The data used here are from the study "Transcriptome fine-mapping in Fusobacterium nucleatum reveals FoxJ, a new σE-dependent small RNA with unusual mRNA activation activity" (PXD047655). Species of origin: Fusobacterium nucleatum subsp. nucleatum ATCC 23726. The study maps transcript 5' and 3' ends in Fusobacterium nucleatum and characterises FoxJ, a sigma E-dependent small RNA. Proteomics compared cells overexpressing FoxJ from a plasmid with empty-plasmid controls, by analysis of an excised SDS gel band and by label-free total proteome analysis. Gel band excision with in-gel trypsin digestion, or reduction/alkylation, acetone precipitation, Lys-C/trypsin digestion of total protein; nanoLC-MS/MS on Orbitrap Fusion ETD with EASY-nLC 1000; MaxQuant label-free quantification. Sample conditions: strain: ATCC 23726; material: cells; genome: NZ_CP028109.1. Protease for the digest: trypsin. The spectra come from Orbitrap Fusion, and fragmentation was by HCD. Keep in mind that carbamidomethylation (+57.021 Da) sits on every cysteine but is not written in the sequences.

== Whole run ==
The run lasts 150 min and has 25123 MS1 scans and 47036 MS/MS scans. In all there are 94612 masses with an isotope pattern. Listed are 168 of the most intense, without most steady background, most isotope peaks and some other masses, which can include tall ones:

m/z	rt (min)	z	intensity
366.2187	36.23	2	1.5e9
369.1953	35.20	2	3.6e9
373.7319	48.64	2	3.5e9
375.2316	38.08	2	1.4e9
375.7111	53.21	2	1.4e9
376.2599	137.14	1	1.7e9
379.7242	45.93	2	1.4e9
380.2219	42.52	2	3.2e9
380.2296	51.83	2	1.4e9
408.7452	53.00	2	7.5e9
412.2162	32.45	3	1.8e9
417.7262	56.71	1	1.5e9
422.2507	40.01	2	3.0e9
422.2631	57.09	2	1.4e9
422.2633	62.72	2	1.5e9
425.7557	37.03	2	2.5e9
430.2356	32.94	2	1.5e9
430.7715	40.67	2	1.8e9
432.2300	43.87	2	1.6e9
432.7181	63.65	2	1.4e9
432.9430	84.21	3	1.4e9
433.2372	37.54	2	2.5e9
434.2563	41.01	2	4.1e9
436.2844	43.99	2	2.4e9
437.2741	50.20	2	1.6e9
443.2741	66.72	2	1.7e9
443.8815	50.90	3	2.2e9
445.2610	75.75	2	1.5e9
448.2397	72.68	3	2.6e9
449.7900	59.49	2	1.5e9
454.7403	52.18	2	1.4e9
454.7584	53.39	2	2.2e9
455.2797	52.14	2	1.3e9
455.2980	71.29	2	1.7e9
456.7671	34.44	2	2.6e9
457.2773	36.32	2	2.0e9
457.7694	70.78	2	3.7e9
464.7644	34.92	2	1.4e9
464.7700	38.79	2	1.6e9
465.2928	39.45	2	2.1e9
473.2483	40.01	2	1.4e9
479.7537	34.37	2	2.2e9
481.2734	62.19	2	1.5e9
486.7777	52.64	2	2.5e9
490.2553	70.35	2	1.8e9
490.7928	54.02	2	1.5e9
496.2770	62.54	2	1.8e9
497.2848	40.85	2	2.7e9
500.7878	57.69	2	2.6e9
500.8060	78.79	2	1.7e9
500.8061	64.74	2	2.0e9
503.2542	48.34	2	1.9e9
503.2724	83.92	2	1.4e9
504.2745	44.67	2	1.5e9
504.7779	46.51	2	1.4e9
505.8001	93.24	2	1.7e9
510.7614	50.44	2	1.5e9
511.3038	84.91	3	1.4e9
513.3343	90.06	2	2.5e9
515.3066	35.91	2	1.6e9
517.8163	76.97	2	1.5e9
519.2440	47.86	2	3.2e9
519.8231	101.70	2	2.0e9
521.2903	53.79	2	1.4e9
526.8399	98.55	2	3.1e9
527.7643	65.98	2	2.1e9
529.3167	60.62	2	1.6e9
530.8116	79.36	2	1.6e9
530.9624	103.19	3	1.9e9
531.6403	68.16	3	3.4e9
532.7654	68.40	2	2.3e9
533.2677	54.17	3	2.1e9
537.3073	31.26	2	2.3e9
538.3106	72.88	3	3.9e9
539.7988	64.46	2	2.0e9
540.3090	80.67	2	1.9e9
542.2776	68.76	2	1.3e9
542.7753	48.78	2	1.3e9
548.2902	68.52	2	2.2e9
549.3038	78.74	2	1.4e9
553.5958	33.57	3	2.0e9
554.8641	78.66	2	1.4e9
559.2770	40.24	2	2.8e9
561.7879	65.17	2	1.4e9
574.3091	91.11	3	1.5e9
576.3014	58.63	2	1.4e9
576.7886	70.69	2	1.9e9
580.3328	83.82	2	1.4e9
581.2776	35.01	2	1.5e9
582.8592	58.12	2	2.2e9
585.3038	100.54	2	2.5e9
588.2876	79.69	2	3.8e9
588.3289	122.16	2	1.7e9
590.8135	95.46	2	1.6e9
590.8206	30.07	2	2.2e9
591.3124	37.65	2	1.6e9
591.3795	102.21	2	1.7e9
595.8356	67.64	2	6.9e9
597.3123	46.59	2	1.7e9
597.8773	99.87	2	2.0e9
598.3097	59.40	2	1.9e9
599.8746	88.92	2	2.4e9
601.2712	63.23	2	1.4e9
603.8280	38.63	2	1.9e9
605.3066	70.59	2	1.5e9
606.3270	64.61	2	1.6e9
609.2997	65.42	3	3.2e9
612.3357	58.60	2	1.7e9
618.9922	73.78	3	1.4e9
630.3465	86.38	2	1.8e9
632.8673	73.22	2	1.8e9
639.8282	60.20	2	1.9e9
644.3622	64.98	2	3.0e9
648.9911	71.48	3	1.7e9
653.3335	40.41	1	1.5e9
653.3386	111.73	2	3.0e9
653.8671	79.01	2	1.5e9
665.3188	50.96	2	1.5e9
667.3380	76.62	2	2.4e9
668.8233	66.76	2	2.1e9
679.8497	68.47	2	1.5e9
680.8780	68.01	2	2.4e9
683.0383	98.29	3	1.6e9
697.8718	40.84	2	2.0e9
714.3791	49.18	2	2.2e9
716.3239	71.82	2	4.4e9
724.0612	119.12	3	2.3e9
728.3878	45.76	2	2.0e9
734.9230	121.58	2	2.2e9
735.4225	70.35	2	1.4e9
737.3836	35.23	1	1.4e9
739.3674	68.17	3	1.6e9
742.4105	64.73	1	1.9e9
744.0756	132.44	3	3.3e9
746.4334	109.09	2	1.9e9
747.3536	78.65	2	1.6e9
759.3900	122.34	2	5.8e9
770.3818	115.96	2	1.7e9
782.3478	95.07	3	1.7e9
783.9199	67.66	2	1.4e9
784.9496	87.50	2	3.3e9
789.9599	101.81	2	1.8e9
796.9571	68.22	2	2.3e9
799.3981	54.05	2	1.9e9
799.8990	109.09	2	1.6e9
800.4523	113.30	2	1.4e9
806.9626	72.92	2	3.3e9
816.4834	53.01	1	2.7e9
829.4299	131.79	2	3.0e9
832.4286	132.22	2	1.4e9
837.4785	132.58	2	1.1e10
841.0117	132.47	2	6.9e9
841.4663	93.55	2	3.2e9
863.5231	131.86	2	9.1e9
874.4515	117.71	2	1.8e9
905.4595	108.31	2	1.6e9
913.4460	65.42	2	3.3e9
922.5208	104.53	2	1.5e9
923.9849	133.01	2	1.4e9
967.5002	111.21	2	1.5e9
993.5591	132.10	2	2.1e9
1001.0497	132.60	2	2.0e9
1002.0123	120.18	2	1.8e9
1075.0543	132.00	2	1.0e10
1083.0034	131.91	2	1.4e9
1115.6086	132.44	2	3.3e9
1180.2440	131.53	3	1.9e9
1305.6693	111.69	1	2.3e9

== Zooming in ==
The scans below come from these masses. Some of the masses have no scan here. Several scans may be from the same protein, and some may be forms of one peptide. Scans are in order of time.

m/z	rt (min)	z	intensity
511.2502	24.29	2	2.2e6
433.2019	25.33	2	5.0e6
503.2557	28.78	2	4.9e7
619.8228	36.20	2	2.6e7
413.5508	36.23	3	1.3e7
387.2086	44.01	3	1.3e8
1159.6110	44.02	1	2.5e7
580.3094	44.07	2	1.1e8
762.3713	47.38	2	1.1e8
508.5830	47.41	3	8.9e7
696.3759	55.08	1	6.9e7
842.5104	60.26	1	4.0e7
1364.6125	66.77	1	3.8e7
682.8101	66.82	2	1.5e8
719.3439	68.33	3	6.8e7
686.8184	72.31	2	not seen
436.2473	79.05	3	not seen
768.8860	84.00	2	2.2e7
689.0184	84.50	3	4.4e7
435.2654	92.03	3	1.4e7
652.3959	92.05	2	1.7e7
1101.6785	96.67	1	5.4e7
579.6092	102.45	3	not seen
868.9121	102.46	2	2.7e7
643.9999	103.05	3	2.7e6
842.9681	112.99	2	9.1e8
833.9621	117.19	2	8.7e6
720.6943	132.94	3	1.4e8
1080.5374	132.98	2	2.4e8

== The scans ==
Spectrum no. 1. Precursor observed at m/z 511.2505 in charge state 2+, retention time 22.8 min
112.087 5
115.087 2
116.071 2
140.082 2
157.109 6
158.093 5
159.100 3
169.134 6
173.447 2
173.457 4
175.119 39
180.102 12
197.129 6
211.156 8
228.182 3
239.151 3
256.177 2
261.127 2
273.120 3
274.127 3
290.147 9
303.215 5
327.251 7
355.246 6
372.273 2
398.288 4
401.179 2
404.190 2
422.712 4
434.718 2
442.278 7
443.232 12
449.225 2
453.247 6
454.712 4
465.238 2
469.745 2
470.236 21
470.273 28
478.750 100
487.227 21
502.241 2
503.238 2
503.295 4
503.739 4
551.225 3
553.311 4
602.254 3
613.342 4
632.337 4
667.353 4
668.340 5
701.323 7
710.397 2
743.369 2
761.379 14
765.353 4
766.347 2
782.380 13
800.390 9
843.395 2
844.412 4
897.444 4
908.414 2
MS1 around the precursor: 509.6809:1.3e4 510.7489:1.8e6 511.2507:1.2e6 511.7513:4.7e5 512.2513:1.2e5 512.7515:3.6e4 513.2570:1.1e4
Plausible peptides: {"LM(+15.99)EEAEKR": 0.90}
Source protein: Threonine--tRNA ligase (thrS, Q8RFS6)
Peak annotations: 175.119 y1 | 303.215 y2 | 503.295 y4 | 632.337 y5 | 761.379 y6 | 908.414 y7 | 454.712 y7 2+ | 261.127 b2 | 157.109 y1-H2O | 158.093 y1-NH3 | 743.369 y6-H2O | 844.412 y7-CH4SO | 422.712 y7-CH4SO 2+ | 197.129 b2-CH4SO | 112.087 imm. R-NH3
Probably mixed in: RVVDM(+15.99)NDR, charge 2, m/z 510.75; its peaks: 256.177 b2 | 290.147 y2 | 355.246 b3 | 404.190 y3 | 470.273 b4 | 551.225 y4

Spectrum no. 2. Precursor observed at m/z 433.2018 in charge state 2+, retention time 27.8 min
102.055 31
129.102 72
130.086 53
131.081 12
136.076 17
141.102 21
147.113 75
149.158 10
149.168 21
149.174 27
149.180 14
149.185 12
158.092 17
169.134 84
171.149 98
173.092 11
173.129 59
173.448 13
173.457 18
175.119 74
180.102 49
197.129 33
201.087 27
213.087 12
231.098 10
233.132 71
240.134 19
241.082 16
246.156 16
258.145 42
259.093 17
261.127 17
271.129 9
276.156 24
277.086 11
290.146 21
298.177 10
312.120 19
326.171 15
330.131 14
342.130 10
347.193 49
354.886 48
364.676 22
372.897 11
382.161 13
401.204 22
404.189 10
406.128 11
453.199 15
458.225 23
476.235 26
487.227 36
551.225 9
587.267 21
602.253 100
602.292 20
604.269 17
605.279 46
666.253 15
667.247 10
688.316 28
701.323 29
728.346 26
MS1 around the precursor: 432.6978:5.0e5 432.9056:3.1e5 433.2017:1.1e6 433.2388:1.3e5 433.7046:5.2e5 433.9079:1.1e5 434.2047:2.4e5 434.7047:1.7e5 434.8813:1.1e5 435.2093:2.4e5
Plausible peptides: {"M(+15.99)IEEAEK": 0.65, "LM(+15.99)EEAEK": 0.25}
The evidence is split between these peptides.
Source protein: cysteine synthase (cysK, D5RBE8), if the peptide is right
Peak annotations under the best match: 147.113 y1 | 276.156 y2 | 347.193 y3 | 476.235 y4 | 605.279 y5 | 261.127 b2 | 129.102 y1-H2O | 130.086 y1-NH3 | 258.145 y2-H2O | 458.225 y4-H2O | 587.267 y5-H2O | 197.129 b2-CH4SO | 326.171 b3-CH4SO | 233.132 a2 | 401.204 parent-CH4SO 2+ | 312.120 int(EEA-H2O) | 330.131 int(EEA) | 102.055 imm. E

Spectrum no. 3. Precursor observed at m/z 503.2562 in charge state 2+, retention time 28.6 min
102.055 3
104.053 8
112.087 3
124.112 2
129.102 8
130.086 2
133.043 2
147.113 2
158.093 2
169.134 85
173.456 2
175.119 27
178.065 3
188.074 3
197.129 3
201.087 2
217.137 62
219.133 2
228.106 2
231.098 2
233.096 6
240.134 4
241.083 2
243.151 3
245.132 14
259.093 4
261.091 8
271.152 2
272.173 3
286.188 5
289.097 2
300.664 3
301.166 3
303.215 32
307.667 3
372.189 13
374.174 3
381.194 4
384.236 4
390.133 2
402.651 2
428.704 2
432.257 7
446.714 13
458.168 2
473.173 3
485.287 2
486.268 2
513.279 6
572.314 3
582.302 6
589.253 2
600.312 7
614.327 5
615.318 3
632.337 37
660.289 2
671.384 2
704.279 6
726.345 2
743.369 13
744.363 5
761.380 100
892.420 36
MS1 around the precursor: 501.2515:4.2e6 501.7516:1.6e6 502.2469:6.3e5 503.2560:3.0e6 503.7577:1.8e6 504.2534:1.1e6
Against scan 1, this peptide measures about 15.99 Da lighter. Recurring here: scan 1's y1, y2, y5 and y6. Shifted by that mass, divided by the ion's charge: scan 1's b2 to 245.132, y7 to 892.420, y7 2+ to 446.714.
Plausible peptides: {"LMEEAEKR": 0.99}
Source protein: Threonine--tRNA ligase (thrS, Q8RFS6)
Peak annotations: 175.119 y1 | 303.215 y2 | 432.257 y3 | 632.337 y5 | 761.380 y6 | 381.194 y6 2+ | 892.420 y7 | 446.714 y7 2+ | 245.132 b2 | 374.174 b3 | 158.093 y1-NH3 | 286.188 y2-NH3 | 485.287 y4-H2O | 486.268 y4-NH3 | 614.327 y5-H2O | 307.667 y5-H2O 2+ | 743.369 y6-H2O | 372.189 y6-H2O 2+ | 217.137 a2 | 201.087 int(EA) | 231.098 int(EE-CO) | 233.096 int(ME-CO) | 241.083 int(EE-H2O) | 259.093 int(EE) | 261.091 int(ME) | 390.133 int(MEE) | 102.055 imm. E | 104.053 imm. M | 112.087 imm. R-NH3

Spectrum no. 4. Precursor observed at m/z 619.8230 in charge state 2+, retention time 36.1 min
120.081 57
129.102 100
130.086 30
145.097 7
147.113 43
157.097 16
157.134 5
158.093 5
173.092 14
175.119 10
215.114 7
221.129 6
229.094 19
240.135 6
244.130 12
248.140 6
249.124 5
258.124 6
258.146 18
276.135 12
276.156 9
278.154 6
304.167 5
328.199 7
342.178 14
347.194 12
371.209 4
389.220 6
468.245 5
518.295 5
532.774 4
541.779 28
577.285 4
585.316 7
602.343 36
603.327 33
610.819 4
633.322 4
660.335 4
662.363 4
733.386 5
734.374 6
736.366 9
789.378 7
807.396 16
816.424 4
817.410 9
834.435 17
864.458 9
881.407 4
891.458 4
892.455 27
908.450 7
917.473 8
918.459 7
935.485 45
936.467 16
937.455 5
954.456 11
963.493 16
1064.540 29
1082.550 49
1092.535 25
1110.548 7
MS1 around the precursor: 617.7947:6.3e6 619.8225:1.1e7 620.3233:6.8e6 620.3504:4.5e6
Plausible peptides: {"GVFTTRTEAEK": 0.99}
Source protein: DNA-binding protein HU (hup, D5RDR6)
Peak annotations: 147.113 y1 | 276.156 y2 | 347.194 y3 | 577.285 y5 | 733.386 y6 | 834.435 y7 | 935.485 y8 | 468.245 y8 2+ | 1082.550 y9 | 541.779 y9 2+ | 157.097 b2 | 304.167 b3 | 662.363 b6 | 892.455 b8 | 963.493 b9 | 1092.535 b10 | 130.086 y1-NH3 | 258.146 y2-H2O | 816.424 y7-H2O | 817.410 y7-NH3 | 917.473 y8-H2O | 918.459 y8-NH3 | 1064.540 y9-H2O | 532.774 y9-H2O 2+ | 129.102 a2 | 864.458 a8 | 610.819 parent-H2O 2+ | 221.129 int(FT-CO) | 249.124 int(FT) | 120.081 imm. F

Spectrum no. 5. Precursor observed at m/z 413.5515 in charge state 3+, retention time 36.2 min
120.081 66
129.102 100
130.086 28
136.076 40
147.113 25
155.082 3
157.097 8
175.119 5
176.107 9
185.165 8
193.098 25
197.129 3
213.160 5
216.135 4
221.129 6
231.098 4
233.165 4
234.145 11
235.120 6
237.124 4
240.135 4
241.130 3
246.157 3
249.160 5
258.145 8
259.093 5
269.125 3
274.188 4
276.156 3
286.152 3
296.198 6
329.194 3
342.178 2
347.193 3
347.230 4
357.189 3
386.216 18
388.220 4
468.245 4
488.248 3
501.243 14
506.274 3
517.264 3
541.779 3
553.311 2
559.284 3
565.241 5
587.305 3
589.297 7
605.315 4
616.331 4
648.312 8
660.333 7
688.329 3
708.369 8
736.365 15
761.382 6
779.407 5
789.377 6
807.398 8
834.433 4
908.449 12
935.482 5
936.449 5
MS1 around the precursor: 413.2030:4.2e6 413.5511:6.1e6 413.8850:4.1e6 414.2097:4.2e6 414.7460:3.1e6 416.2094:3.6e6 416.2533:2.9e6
Same neutral mass as scan 4, in a different charge state and at about the same time. The peaks in common include scan 4's b2, y1, y2, y3, y7, y8, y8 2+ and y9 2+.
Plausible peptides: {"GVFTTRTEAEK": 0.99}
Source protein: DNA-binding protein HU (hup, D5RDR6)
Peak annotations: 147.113 y1 | 276.156 y2 | 347.193 y3 | 834.433 y7 | 935.482 y8 | 468.245 y8 2+ | 541.779 y9 2+ | 157.097 b2 | 130.086 y1-NH3 | 258.145 y2-H2O | 286.152 b3-H2O | 488.248 b5-H2O | 129.102 a2 | 231.098 int(TE) | 506.274 int(FTTR) | 120.081 imm. F

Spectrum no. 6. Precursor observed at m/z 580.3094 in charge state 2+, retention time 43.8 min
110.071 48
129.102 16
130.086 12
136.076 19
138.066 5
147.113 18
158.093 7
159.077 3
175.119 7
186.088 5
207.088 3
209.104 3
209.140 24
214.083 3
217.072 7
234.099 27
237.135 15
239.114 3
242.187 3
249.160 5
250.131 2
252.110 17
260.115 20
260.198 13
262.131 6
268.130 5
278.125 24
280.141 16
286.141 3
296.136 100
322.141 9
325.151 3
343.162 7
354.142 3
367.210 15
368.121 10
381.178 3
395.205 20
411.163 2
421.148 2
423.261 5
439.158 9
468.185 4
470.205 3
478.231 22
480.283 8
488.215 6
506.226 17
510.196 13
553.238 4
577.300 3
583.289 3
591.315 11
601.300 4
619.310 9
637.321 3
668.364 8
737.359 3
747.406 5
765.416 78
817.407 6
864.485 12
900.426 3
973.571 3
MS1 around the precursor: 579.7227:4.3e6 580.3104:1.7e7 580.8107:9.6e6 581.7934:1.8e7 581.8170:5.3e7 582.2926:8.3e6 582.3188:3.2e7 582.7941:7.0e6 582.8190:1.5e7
Plausible peptides: {"GTHVPSTGYLK": 0.99}
Source protein: Threonine--tRNA ligase (thrS, Q8RFS6)
Peak annotations: 147.113 y1 | 260.198 y2 | 423.261 y3 | 480.283 y4 | 668.364 y6 | 765.416 y7 | 864.485 y8 | 159.077 b2 | 296.136 b3 | 395.205 b4 | 737.359 b8 | 900.426 b9 | 129.102 y1-H2O | 130.086 y1-NH3 | 242.187 y2-H2O | 747.406 y7-H2O | 278.125 b3-H2O | 367.210 a4 | 209.140 int(HV-CO) | 237.135 int(HV) | 239.114 int(TH) | 268.130 int(PST-H2O) | 286.141 int(PST) | 322.141 int(TGY) | 343.162 int(PSTG) | 506.226 int(PSTGY) | 619.310 int(PSTGYL) | 110.071 imm. H | 136.076 imm. Y

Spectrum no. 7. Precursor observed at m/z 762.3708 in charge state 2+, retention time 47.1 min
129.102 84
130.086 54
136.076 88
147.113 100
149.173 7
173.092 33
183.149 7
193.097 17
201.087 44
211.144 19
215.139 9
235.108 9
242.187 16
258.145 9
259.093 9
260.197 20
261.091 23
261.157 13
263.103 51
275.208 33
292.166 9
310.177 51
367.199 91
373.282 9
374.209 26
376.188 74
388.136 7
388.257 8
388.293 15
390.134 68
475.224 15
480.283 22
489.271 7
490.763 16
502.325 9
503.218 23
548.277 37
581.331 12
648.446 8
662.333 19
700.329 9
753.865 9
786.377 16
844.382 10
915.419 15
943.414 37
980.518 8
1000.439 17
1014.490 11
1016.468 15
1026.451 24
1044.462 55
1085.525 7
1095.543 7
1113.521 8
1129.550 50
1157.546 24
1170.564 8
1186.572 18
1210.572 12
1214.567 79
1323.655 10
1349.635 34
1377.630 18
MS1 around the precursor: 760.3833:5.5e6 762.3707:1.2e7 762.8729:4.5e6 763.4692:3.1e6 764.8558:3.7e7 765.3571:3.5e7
Plausible peptides: {"AELDDRNETIGYK": 0.99}
Source protein: Threonine--tRNA ligase (thrS, Q8RFS6)
Peak annotations: 147.113 y1 | 310.177 y2 | 367.199 y3 | 480.283 y4 | 581.331 y5 | 980.518 y8 | 490.763 y8 2+ | 1095.543 y9 | 548.277 y9 2+ | 1210.572 y10 | 1323.655 y11 | 662.333 y11 2+ | 201.087 b2 | 700.329 b6 | 943.414 b8 | 1044.462 b9 | 1157.546 b10 | 1214.567 b11 | 1377.630 b12 | 129.102 y1-H2O | 130.086 y1-NH3 | 292.166 y2-H2O | 1026.451 b9-H2O | 173.092 a2 | 915.419 a8 | 1016.468 a9 | 1129.550 a10 | 1186.572 a11 | 1349.635 a12 | 753.865 parent-NH3 2+ | 215.139 int(TI) | 136.076 imm. Y

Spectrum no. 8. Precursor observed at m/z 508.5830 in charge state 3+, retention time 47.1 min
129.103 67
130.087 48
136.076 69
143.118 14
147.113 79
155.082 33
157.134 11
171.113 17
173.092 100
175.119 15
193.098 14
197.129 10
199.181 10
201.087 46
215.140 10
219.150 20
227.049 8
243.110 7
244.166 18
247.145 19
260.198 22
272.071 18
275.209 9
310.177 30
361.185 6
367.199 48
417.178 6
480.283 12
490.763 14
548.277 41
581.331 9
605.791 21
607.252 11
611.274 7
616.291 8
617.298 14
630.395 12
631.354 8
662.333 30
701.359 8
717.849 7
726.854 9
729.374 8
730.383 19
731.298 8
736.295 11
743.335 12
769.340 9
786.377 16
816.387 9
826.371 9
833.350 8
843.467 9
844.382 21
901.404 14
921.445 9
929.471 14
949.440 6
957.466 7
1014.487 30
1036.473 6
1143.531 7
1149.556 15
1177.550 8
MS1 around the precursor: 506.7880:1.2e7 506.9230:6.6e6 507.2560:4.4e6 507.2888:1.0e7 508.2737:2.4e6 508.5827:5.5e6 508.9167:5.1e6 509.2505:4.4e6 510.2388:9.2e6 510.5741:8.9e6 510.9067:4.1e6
The same neutral mass as scan 7, at another charge and at about the same time. Shared peaks include that scan's y1, y2, y3, y4, y5, y8 2+, y9 2+ and y11 2+.
Plausible peptides: {"AELDDRNETIGYK": 0.99}
Source protein: Threonine--tRNA ligase (thrS, Q8RFS6)
Peak annotations: 147.113 y1 | 310.177 y2 | 367.199 y3 | 480.283 y4 | 581.331 y5 | 490.763 y8 2+ | 548.277 y9 2+ | 605.791 y10 2+ | 662.333 y11 2+ | 726.854 y12 2+ | 201.087 b2 | 129.103 y1-H2O | 130.087 y1-NH3 | 717.849 y12-H2O 2+ | 173.092 a2 | 143.118 int(IG-CO) | 171.113 int(IG) | 197.129 int(TI-H2O) | 215.140 int(TI) | 136.076 imm. Y

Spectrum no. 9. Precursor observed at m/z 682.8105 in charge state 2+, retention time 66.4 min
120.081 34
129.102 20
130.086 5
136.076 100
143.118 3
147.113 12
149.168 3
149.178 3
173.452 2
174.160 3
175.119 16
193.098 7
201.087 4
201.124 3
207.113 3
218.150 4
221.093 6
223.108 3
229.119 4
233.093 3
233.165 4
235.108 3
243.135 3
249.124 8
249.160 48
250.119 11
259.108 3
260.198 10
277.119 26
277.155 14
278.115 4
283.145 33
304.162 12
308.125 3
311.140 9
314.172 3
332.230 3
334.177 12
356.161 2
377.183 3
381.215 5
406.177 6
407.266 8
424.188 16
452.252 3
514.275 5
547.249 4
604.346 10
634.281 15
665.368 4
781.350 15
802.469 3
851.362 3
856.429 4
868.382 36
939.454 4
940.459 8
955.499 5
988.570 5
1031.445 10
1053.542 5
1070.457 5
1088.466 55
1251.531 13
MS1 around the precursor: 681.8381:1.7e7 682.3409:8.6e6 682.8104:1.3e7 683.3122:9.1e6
Plausible peptides: {"IYGYSFSNEER": 0.99}
Source protein: Threonine--tRNA ligase (thrS, Q8RFS6)
Peak annotations: 175.119 y1 | 304.162 y2 | 547.249 y4 | 634.281 y5 | 781.350 y6 | 868.382 y7 | 1031.445 y8 | 1088.466 y9 | 1251.531 y10 | 277.155 b2 | 334.177 b3 | 851.362 y7-NH3 | 1070.457 y9-H2O | 249.160 a2 | 193.098 int(YG-CO) | 207.113 int(SF-CO) | 221.093 int(YG) | 235.108 int(SF) | 308.125 int(GYS) | 120.081 imm. F | 136.076 imm. Y

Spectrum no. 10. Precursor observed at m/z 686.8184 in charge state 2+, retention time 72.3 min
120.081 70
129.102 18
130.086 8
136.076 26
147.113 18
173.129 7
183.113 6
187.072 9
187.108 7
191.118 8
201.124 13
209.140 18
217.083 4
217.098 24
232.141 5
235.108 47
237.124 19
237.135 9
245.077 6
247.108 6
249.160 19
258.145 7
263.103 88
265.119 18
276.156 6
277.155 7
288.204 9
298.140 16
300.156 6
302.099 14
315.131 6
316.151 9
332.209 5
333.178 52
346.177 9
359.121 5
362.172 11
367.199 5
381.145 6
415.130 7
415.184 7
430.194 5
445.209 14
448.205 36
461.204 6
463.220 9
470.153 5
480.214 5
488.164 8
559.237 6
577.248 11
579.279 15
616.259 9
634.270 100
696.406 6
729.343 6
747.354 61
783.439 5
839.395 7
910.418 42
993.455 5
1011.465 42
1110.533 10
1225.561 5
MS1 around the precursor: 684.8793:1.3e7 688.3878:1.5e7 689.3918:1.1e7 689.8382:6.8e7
Plausible peptides: {"FDVTYIGEDGEK": 0.99}
Source protein: Threonine--tRNA ligase (thrS, Q8RFS6)
Peak annotations: 147.113 y1 | 276.156 y2 | 333.178 y3 | 448.205 y4 | 577.248 y5 | 634.270 y6 | 747.354 y7 | 910.418 y8 | 1011.465 y9 | 1110.533 y10 | 1225.561 y11 | 263.103 b2 | 362.172 b3 | 463.220 b4 | 129.102 y1-H2O | 130.086 y1-NH3 | 258.145 y2-H2O | 316.151 y3-NH3 | 430.194 y4-H2O | 559.237 y5-H2O | 616.259 y6-H2O | 729.343 y7-H2O | 993.455 y9-H2O | 445.209 b4-H2O | 235.108 a2 | 173.129 int(VT-CO) | 183.113 int(VT-H2O) | 187.072 int(GE) | 201.124 int(VT) | 217.083 int(ED-CO) | 237.124 int(TY-CO) | 245.077 int(ED) | 247.108 int(TY-H2O) | 249.160 int(YI-CO) | 265.119 int(TY) | 277.155 int(YI) | 300.156 int(IGE) | 302.099 int(GED) | 359.121 int(GEDG) | 415.184 int(IGED) | 120.081 imm. F | 136.076 imm. Y

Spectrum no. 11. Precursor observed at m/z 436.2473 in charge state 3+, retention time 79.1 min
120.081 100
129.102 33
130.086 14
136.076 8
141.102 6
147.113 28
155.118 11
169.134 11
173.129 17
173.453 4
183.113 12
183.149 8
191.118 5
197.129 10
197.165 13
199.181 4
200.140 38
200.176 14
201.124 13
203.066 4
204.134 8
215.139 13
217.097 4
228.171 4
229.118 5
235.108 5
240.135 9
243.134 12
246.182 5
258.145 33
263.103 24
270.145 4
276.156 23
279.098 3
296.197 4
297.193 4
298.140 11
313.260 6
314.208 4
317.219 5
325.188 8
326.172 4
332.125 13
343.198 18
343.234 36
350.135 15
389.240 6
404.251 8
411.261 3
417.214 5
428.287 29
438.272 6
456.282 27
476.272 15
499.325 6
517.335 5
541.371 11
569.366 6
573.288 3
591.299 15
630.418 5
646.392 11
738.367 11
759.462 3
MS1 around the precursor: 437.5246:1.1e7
Plausible peptides: {"KVDIIFDSIEK": 0.99}
Source protein: DNA-binding protein HU (hup, D5RDR6)
Peak annotations: 147.113 y1 | 276.156 y2 | 389.240 y3 | 476.272 y4 | 591.299 y5 | 738.367 y6 | 228.171 b2 | 343.198 b3 | 456.282 b4 | 569.366 b5 | 129.102 y1-H2O | 130.086 y1-NH3 | 258.145 y2-H2O | 573.288 y5-H2O | 325.188 b3-H2O | 326.172 b3-NH3 | 438.272 b4-H2O | 200.176 a2 | 428.287 a4 | 541.371 a5 | 173.129 int(SI-CO) | 183.113 int(SI-H2O) | 201.124 int(SI) | 203.066 int(DS) | 215.139 int(IE-CO) | 229.118 int(DI) | 235.108 int(FD-CO) | 243.134 int(IE) | 263.103 int(FD) | 332.125 int(FDS-H2O) | 350.135 int(FDS) | 120.081 imm. F

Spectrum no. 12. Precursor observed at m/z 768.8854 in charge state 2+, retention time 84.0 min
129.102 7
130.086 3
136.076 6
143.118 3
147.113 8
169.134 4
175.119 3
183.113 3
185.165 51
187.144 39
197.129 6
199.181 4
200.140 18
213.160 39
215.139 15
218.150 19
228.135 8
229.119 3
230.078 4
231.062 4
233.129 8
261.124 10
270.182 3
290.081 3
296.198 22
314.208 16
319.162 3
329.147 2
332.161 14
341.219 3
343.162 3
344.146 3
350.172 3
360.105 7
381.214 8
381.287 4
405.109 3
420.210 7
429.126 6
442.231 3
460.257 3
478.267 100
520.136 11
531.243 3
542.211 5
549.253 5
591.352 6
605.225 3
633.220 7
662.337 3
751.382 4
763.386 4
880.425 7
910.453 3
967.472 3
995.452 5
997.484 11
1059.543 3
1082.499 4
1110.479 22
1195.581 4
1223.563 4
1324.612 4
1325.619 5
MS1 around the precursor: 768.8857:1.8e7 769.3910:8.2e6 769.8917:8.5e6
Plausible peptides: {"VLTLN(+0.98)DECIPYAK": 0.99}
Source protein: Threonine--tRNA ligase (thrS, Q8RFS6)
Peak annotations: 147.113 y1 | 218.150 y2 | 381.214 y3 | 478.267 y4 | 591.352 y5 | 751.382 y6 | 880.425 y7 | 995.452 y8 | 1110.479 y9 | 1223.563 y10 | 1324.612 y11 | 213.160 b2 | 314.208 b3 | 129.102 y1-H2O | 130.086 y1-NH3 | 200.140 y2-H2O | 460.257 y4-H2O | 296.198 b3-H2O | 185.165 a2 | 187.144 int(LT-CO) | 197.129 int(LT-H2O) | 215.139 int(LT) | 229.119 int(LN(+0.98)) | 231.062 int(N(+0.98)D) | 233.129 int(PY-CO) | 261.124 int(PY) | 290.081 int(EC) | 332.161 int(PYA) | 344.146 int(LN(+0.98)D) | 360.105 int(N(+0.98)DE) | 405.109 int(DEC) | 520.136 int(N(+0.98)DEC) | 136.076 imm. Y | 1325.619 y11 isotope

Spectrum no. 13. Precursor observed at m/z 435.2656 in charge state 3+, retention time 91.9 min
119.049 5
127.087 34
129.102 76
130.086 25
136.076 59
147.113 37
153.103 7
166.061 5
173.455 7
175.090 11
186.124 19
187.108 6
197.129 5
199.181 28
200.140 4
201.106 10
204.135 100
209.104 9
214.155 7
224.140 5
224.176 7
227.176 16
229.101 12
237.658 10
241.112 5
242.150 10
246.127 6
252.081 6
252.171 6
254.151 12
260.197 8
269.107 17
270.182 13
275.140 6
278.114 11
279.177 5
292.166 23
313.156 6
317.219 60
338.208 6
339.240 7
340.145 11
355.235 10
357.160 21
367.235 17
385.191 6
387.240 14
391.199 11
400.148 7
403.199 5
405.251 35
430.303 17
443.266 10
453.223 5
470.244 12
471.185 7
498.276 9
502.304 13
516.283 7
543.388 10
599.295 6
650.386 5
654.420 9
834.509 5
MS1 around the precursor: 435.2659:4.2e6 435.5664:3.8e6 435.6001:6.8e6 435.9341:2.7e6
Plausible peptides: {"YKIPMQLIIGK": 0.99}
Source protein: Threonine--tRNA ligase (thrS, Q8RFS6)
Peak annotations: 147.113 y1 | 204.135 y2 | 317.219 y3 | 430.303 y4 | 543.388 y5 | 292.166 b2 | 405.251 b3 | 502.304 b4 | 129.102 y1-H2O | 130.086 y1-NH3 | 186.124 y2-H2O | 187.108 y2-NH3 | 654.420 y6-NH3 | 275.140 b2-NH3 | 387.240 b3-H2O | 199.181 int(LI-CO) | 201.106 int(PM-CO) | 214.155 int(QL-CO) | 227.176 int(LI) | 229.101 int(PM) | 242.150 int(QL) | 339.240 int(KIP) | 355.235 int(QLI) | 357.160 int(PMQ) | 470.244 int(IPMQ) | 136.076 imm. Y

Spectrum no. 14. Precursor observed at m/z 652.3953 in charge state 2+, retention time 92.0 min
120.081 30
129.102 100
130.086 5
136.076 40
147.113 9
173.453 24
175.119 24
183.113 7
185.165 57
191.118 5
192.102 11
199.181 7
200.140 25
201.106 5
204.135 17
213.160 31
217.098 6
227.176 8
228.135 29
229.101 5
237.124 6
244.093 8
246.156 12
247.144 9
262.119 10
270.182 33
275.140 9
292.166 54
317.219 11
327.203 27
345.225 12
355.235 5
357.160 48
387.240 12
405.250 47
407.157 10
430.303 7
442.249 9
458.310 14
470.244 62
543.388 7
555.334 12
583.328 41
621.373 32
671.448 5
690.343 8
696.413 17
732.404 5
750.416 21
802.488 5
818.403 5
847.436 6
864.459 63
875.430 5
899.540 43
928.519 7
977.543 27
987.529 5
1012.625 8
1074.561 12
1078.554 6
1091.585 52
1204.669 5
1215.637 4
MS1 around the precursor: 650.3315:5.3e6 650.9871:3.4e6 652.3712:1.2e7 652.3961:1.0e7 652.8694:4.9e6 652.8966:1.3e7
The same neutral mass as scan 13, at another charge and at about the same time. Recurring here: scan 13's b2, b3, y1, y2, y3, y4 and y5.
Plausible peptides: {"YKIPMQLIIGK": 0.99}
Source protein: Threonine--tRNA ligase (thrS, Q8RFS6)
Peak annotations: 147.113 y1 | 204.135 y2 | 317.219 y3 | 430.303 y4 | 543.388 y5 | 671.448 y6 | 802.488 y7 | 899.540 y8 | 1012.625 y9 | 292.166 b2 | 405.250 b3 | 129.102 y1-H2O | 130.086 y1-NH3 | 275.140 b2-NH3 | 387.240 b3-H2O | 355.235 int(QLI) | 357.160 int(PMQ) | 470.244 int(IPMQ) | 583.328 int(PMQLI) | 696.413 int(PMQLII) | 136.076 imm. Y
Probably mixed in: VLNLNEYIVAR, charge 2, m/z 652.37; its peaks: 175.119 y1 | 213.160 b2 | 246.156 y2 | 327.203 b3 | 345.225 y3 | 458.310 y4 | 621.373 y5 | 750.416 y6 | 864.459 y7 | 977.543 y8 | 1091.585 y9 | 1204.669 y10

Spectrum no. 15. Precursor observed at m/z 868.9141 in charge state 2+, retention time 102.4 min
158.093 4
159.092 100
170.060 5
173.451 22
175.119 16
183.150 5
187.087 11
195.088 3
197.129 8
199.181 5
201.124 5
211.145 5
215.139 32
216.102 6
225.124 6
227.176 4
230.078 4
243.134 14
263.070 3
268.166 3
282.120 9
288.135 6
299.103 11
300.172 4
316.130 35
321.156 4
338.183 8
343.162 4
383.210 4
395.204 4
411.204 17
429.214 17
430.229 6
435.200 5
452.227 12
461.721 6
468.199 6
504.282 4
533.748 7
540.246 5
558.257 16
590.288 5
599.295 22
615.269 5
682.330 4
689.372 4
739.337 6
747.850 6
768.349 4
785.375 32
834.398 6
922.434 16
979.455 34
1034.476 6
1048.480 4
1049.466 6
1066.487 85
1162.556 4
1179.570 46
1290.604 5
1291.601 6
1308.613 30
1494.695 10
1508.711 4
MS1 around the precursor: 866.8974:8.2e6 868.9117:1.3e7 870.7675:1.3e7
Plausible peptides: {"ELWEISGHWFNYR": 0.99}
Source protein: Threonine--tRNA ligase (thrS, Q8RFS6)
Peak annotations: 175.119 y1 | 338.183 y2 | 452.227 y3 | 599.295 y4 | 785.375 y5 | 922.434 y6 | 461.721 y6 2+ | 979.455 y7 | 1066.487 y8 | 533.748 y8 2+ | 1179.570 y9 | 590.288 y9 2+ | 1308.613 y10 | 1494.695 y11 | 747.850 y11 2+ | 243.134 b2 | 429.214 b3 | 558.257 b4 | 158.093 y1-NH3 | 321.156 y2-NH3 | 435.200 y3-NH3 | 768.349 y5-NH3 | 1048.480 y8-H2O | 1049.466 y8-NH3 | 1290.604 y10-H2O | 739.337 y11-NH3 2+ | 225.124 b2-H2O | 411.204 b3-H2O | 540.246 b4-H2O | 215.139 a2 | 195.088 int(GH) | 201.124 int(IS) | 282.120 int(SGH) | 288.135 int(WE-CO) | 300.172 int(LW) | 316.130 int(WE) | 395.204 int(ISGH) | 468.199 int(SGHW) | 159.092 imm. W | 1291.601 y10-H2O isotope

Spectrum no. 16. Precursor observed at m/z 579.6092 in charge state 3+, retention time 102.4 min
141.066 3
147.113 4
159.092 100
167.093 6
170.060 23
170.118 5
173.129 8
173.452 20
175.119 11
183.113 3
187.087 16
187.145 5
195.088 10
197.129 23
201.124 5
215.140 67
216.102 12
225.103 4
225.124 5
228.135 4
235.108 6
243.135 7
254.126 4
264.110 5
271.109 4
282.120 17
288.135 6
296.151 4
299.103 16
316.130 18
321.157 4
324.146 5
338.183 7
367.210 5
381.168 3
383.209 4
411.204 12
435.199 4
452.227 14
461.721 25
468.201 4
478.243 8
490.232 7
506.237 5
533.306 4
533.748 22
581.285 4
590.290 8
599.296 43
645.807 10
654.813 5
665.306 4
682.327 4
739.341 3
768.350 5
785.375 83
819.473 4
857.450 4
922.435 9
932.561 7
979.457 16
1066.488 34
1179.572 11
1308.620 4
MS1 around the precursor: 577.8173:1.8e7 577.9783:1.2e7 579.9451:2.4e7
Same neutral mass as scan 15, at another charge and at about the same time. Recurring here: that scan's y6, y6 2+, y7, y8, y8 2+, y9, y9 2+ and y10.
Plausible peptides: {"ELWEISGHWFNYR": 0.99}
Source protein: Threonine--tRNA ligase (thrS, Q8RFS6)
Peak annotations: 175.119 y1 | 338.183 y2 | 452.227 y3 | 599.296 y4 | 785.375 y5 | 922.435 y6 | 461.721 y6 2+ | 979.457 y7 | 490.232 y7 2+ | 1066.488 y8 | 533.748 y8 2+ | 1179.572 y9 | 590.290 y9 2+ | 1308.620 y10 | 654.813 y10 2+ | 243.135 b2 | 321.157 y2-NH3 | 435.199 y3-NH3 | 768.350 y5-NH3 | 581.285 y9-H2O 2+ | 645.807 y10-H2O 2+ | 739.341 y11-NH3 2+ | 225.124 b2-H2O | 411.204 b3-H2O | 215.140 a2 | 167.093 int(GH-CO) | 173.129 int(IS-CO) | 183.113 int(IS-H2O) | 195.088 int(GH) | 201.124 int(IS) | 264.110 int(SGH-H2O) | 282.120 int(SGH) | 288.135 int(WE-CO) | 296.151 int(HW-CO) | 316.130 int(WE) | 324.146 int(HW) | 381.168 int(GHW) | 468.201 int(SGHW) | 159.092 imm. W

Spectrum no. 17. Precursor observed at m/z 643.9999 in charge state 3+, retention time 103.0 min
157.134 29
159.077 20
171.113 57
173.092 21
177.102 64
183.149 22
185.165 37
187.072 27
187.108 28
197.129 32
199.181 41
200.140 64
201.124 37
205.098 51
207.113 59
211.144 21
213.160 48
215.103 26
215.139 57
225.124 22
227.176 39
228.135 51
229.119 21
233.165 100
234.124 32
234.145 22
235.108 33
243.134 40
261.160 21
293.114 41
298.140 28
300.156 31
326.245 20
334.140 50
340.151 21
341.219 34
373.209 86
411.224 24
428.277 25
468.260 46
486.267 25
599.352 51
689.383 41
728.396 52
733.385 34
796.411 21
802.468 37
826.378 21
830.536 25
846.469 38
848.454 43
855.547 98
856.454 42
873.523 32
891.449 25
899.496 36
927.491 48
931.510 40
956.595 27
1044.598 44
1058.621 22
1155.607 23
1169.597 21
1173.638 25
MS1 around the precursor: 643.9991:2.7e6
Plausible peptides: {"LFGFEYEIELSTKPEK": 0.99}
Source protein: Threonine--tRNA ligase (thrS, Q8RFS6)
Peak annotations: 373.209 y3 | 187.108 y3 2+ | 689.383 y6 | 802.468 y7 | 931.510 y8 | 1044.598 y9 | 1173.638 y10 | 261.160 b2 | 233.165 a2

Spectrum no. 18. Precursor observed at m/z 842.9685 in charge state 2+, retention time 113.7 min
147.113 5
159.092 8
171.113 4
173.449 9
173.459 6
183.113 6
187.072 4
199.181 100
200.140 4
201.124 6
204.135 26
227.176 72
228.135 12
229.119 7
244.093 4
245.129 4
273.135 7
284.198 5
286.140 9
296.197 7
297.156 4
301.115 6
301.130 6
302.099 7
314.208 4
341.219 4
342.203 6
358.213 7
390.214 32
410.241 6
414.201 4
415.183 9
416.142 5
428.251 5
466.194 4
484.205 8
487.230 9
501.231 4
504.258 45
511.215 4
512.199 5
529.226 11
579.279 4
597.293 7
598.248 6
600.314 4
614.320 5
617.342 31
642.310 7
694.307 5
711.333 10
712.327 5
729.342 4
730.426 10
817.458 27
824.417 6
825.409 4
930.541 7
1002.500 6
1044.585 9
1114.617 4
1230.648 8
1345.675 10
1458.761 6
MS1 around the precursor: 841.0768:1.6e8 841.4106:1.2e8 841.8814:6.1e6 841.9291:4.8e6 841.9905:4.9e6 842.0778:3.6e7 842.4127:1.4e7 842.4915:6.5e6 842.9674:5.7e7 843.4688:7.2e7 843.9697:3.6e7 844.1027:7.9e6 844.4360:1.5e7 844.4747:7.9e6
Plausible peptides: {"ILLDGENLSIINWGK": 0.99}
Source protein: DNA-binding protein HU (hup, D5RDR6)
Peak annotations: 147.113 y1 | 204.135 y2 | 390.214 y3 | 504.258 y4 | 617.342 y5 | 730.426 y6 | 817.458 y7 | 930.541 y8 | 1044.585 y9 | 1230.648 y11 | 1345.675 y12 | 1458.761 y13 | 227.176 b2 | 487.230 y4-NH3 | 600.314 y5-NH3 | 199.181 a2 | 183.113 int(LS-H2O) | 187.072 int(GE) | 200.140 int(NL-CO) | 201.124 int(LS) | 228.135 int(NL) | 229.119 int(LD) | 244.093 int(EN) | 273.135 int(NW-CO) | 286.140 int(LDG) | 296.197 int(LSI-H2O) | 301.115 int(GEN) | 301.130 int(NW) | 302.099 int(DGE) | 314.208 int(LSI) | 341.219 int(IIN) | 342.203 int(LLD) | 414.201 int(GENL) | 415.183 int(LDGE) | 416.142 int(DGEN) | 428.251 int(NLSI) | 159.092 imm. W

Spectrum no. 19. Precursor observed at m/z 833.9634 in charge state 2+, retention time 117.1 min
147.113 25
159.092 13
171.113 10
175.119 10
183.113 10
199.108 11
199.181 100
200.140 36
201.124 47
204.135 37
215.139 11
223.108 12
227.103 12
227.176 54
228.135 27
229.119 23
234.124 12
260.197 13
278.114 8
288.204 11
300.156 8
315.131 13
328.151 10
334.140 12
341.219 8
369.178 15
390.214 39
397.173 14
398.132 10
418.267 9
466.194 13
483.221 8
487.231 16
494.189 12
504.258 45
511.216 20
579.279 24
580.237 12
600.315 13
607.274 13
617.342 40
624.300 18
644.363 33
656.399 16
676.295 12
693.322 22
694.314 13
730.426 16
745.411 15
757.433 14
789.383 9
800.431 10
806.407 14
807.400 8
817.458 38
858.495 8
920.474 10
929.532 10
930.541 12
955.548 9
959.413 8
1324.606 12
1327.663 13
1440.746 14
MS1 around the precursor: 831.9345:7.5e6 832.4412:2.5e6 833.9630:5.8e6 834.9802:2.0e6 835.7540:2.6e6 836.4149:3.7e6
Relative to scan 18, this peptide measures about 18.01 Da lighter. Recurring here: that scan's y1, y2, y3, y4, y5, y6, y7 and y8. Moved by the same mass: scan 18's y12 to 1327.663, y13 to 1440.746.
Plausible peptides: {"ILLD(-18.01)GENLSIINWGK": 0.65, "ILLDGE(-18.01)NLSIINWGK": 0.20}
Too few site-determining ions to place the modification firmly.
Source protein: DNA-binding protein HU (hup, D5RDR6)
Peak annotations under the best match: 147.113 y1 | 204.135 y2 | 390.214 y3 | 504.258 y4 | 617.342 y5 | 730.426 y6 | 817.458 y7 | 930.541 y8 | 1327.663 y12 | 1440.746 y13 | 227.176 b2 | 487.231 y4-NH3 | 600.315 y5-NH3 | 800.431 y7-NH3 | 920.474 b9-NH3 | 199.181 a2 | 183.113 int(LS-H2O) | 200.140 int(NL-CO) | 201.124 int(LS) | 228.135 int(NL) | 341.219 int(IIN) | 397.173 int(LD(-18.01)GE) | 398.132 int(D(-18.01)GEN) | 159.092 imm. W

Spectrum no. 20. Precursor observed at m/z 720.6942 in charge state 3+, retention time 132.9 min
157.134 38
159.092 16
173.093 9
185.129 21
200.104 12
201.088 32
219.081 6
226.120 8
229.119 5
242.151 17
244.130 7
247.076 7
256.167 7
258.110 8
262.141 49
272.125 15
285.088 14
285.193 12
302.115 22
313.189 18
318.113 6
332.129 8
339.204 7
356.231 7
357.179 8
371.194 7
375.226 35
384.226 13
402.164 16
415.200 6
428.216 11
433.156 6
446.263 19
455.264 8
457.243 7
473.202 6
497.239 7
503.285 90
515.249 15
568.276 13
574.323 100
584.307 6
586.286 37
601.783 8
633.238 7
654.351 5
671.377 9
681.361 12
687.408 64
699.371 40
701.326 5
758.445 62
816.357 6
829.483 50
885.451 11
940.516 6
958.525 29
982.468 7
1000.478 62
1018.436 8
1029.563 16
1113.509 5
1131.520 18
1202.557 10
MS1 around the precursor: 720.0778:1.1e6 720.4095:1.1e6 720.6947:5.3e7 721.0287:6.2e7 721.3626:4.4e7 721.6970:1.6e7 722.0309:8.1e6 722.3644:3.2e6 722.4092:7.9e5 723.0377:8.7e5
Plausible peptides: {"AIGSQEIWDMAEAALAGALDK": 0.99}
Source protein: Threonine--tRNA ligase (thrS, Q8RFS6)
Peak annotations: 262.141 y2 | 375.226 y3 | 446.263 y4 | 503.285 y5 | 574.323 y6 | 687.408 y7 | 758.445 y8 | 829.483 y9 | 958.525 y10 | 1029.563 y11 | 185.129 b2 | 242.151 b3 | 457.243 b5 | 586.286 b6 | 699.371 b7 | 885.451 b8 | 1000.478 b9 | 1131.520 b10 | 1202.557 b11 | 244.130 y2-H2O | 940.516 y10-H2O | 568.276 b6-H2O | 681.361 b7-H2O | 982.468 b9-H2O | 1113.509 b10-H2O | 157.134 a2 | 671.377 a7 | 173.093 int(AE-CO) | 200.104 int(AGA) | 201.088 int(AE) | 219.081 int(DM-CO) | 229.119 int(LD) | 247.076 int(DM) | 256.167 int(AAL) | 258.110 int(QE) | 272.125 int(AEA) | 302.115 int(WD) | 313.189 int(ALAG) | 318.113 int(DMA) | 332.129 int(MAE) | 357.179 int(GALD) | 371.194 int(QEI) | 402.164 int(GSQE) | 415.200 int(IWD) | 433.156 int(WDM) | 159.092 imm. W

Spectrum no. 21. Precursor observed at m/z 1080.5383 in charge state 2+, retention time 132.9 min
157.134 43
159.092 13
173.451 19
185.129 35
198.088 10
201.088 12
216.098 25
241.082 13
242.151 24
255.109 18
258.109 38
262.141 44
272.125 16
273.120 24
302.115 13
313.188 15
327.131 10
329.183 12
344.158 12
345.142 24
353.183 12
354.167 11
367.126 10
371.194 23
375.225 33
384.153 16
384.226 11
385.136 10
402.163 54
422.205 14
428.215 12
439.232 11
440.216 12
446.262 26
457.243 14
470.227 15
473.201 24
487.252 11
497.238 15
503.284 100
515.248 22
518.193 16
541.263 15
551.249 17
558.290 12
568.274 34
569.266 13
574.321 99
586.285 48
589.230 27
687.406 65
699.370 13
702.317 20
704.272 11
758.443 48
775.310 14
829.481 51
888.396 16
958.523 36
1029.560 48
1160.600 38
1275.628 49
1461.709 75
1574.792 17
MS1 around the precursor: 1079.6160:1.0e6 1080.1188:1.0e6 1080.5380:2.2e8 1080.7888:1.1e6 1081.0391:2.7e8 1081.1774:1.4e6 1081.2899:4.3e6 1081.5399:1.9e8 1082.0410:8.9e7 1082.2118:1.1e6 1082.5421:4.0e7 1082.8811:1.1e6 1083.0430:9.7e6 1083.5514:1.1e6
Same neutral mass as scan 20, in a different charge state and at about the same time. The peaks in common include scan 20's y4, y5, y6, y7, y8, y9, y10 and y11.
Plausible peptides: {"AIGSQEIWDMAEAALAGALDK": 0.99}
Source protein: Threonine--tRNA ligase (thrS, Q8RFS6)
Peak annotations: 262.141 y2 | 375.225 y3 | 446.262 y4 | 503.284 y5 | 574.321 y6 | 687.406 y7 | 758.443 y8 | 829.481 y9 | 958.523 y10 | 1029.560 y11 | 1160.600 y12 | 1275.628 y13 | 1461.709 y14 | 1574.792 y15 | 185.129 b2 | 242.151 b3 | 329.183 b4 | 457.243 b5 | 586.285 b6 | 699.370 b7 | 439.232 b5-H2O | 440.216 b5-NH3 | 568.274 b6-H2O | 157.134 a2 | 558.290 a6 | 198.088 int(SQ-H2O) | 201.088 int(AE) | 216.098 int(SQ) | 255.109 int(GSQ-H2O) | 258.109 int(QE) | 272.125 int(AEA) | 273.120 int(GSQ) | 302.115 int(WD) | 313.188 int(ALAG) | 327.131 int(SQE-H2O) | 345.142 int(SQE) | 353.183 int(QEI-H2O) | 371.194 int(QEI) | 402.163 int(GSQE) | 159.092 imm. W

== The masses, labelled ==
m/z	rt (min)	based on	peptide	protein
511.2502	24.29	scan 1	LM(+15.99)EEAEKR	thrS
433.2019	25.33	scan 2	M(+15.99)IEEAEK (uncertain)	cysK, if the peptide is right
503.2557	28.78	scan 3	LMEEAEKR	thrS
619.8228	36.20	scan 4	GVFTTRTEAEK	hup
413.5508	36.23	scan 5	GVFTTRTEAEK	hup
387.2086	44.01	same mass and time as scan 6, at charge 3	GTHVPSTGYLK	thrS
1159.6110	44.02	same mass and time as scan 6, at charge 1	GTHVPSTGYLK	thrS
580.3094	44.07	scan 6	GTHVPSTGYLK	thrS
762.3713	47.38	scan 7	AELDDRNETIGYK	thrS
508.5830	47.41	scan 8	AELDDRNETIGYK	thrS
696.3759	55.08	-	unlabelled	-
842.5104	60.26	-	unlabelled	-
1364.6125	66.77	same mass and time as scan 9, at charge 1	IYGYSFSNEER	thrS
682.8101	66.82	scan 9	IYGYSFSNEER	thrS
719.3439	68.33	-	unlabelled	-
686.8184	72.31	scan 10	FDVTYIGEDGEK	thrS
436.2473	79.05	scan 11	KVDIIFDSIEK	hup
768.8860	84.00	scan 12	VLTLN(+0.98)DECIPYAK	thrS
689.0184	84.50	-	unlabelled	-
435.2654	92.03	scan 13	YKIPMQLIIGK	thrS
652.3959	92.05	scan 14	YKIPMQLIIGK	thrS
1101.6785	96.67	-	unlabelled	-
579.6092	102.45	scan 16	ELWEISGHWFNYR	thrS
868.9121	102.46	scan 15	ELWEISGHWFNYR	thrS
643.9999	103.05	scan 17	LFGFEYEIELSTKPEK	thrS
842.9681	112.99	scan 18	ILLDGENLSIINWGK	hup
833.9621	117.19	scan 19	ILLD(-18.01)GENLSIINWGK (site uncertain)	hup
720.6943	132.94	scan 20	AIGSQEIWDMAEAALAGALDK	thrS
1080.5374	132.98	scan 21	AIGSQEIWDMAEAALAGALDK	thrS

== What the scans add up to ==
- Scans 1, 3, 6, 7, 8, 9, 10, 12, 13, 14, 15, 16, 17, 20 and 21: 10 peptides of Threonine--tRNA ligase (thrS, Q8RFS6). These scans cover residues 165-175, 199-209, 216-223, 283-295, 392-428, 474-485, 525-537, 550-562 and 570-580 of its 620 residues.
- Scans 4, 5, 11, 18 and 19: 3 peptides of DNA-binding protein HU (hup, D5RDR6). These scans cover residues 14-50 of its 91 residues.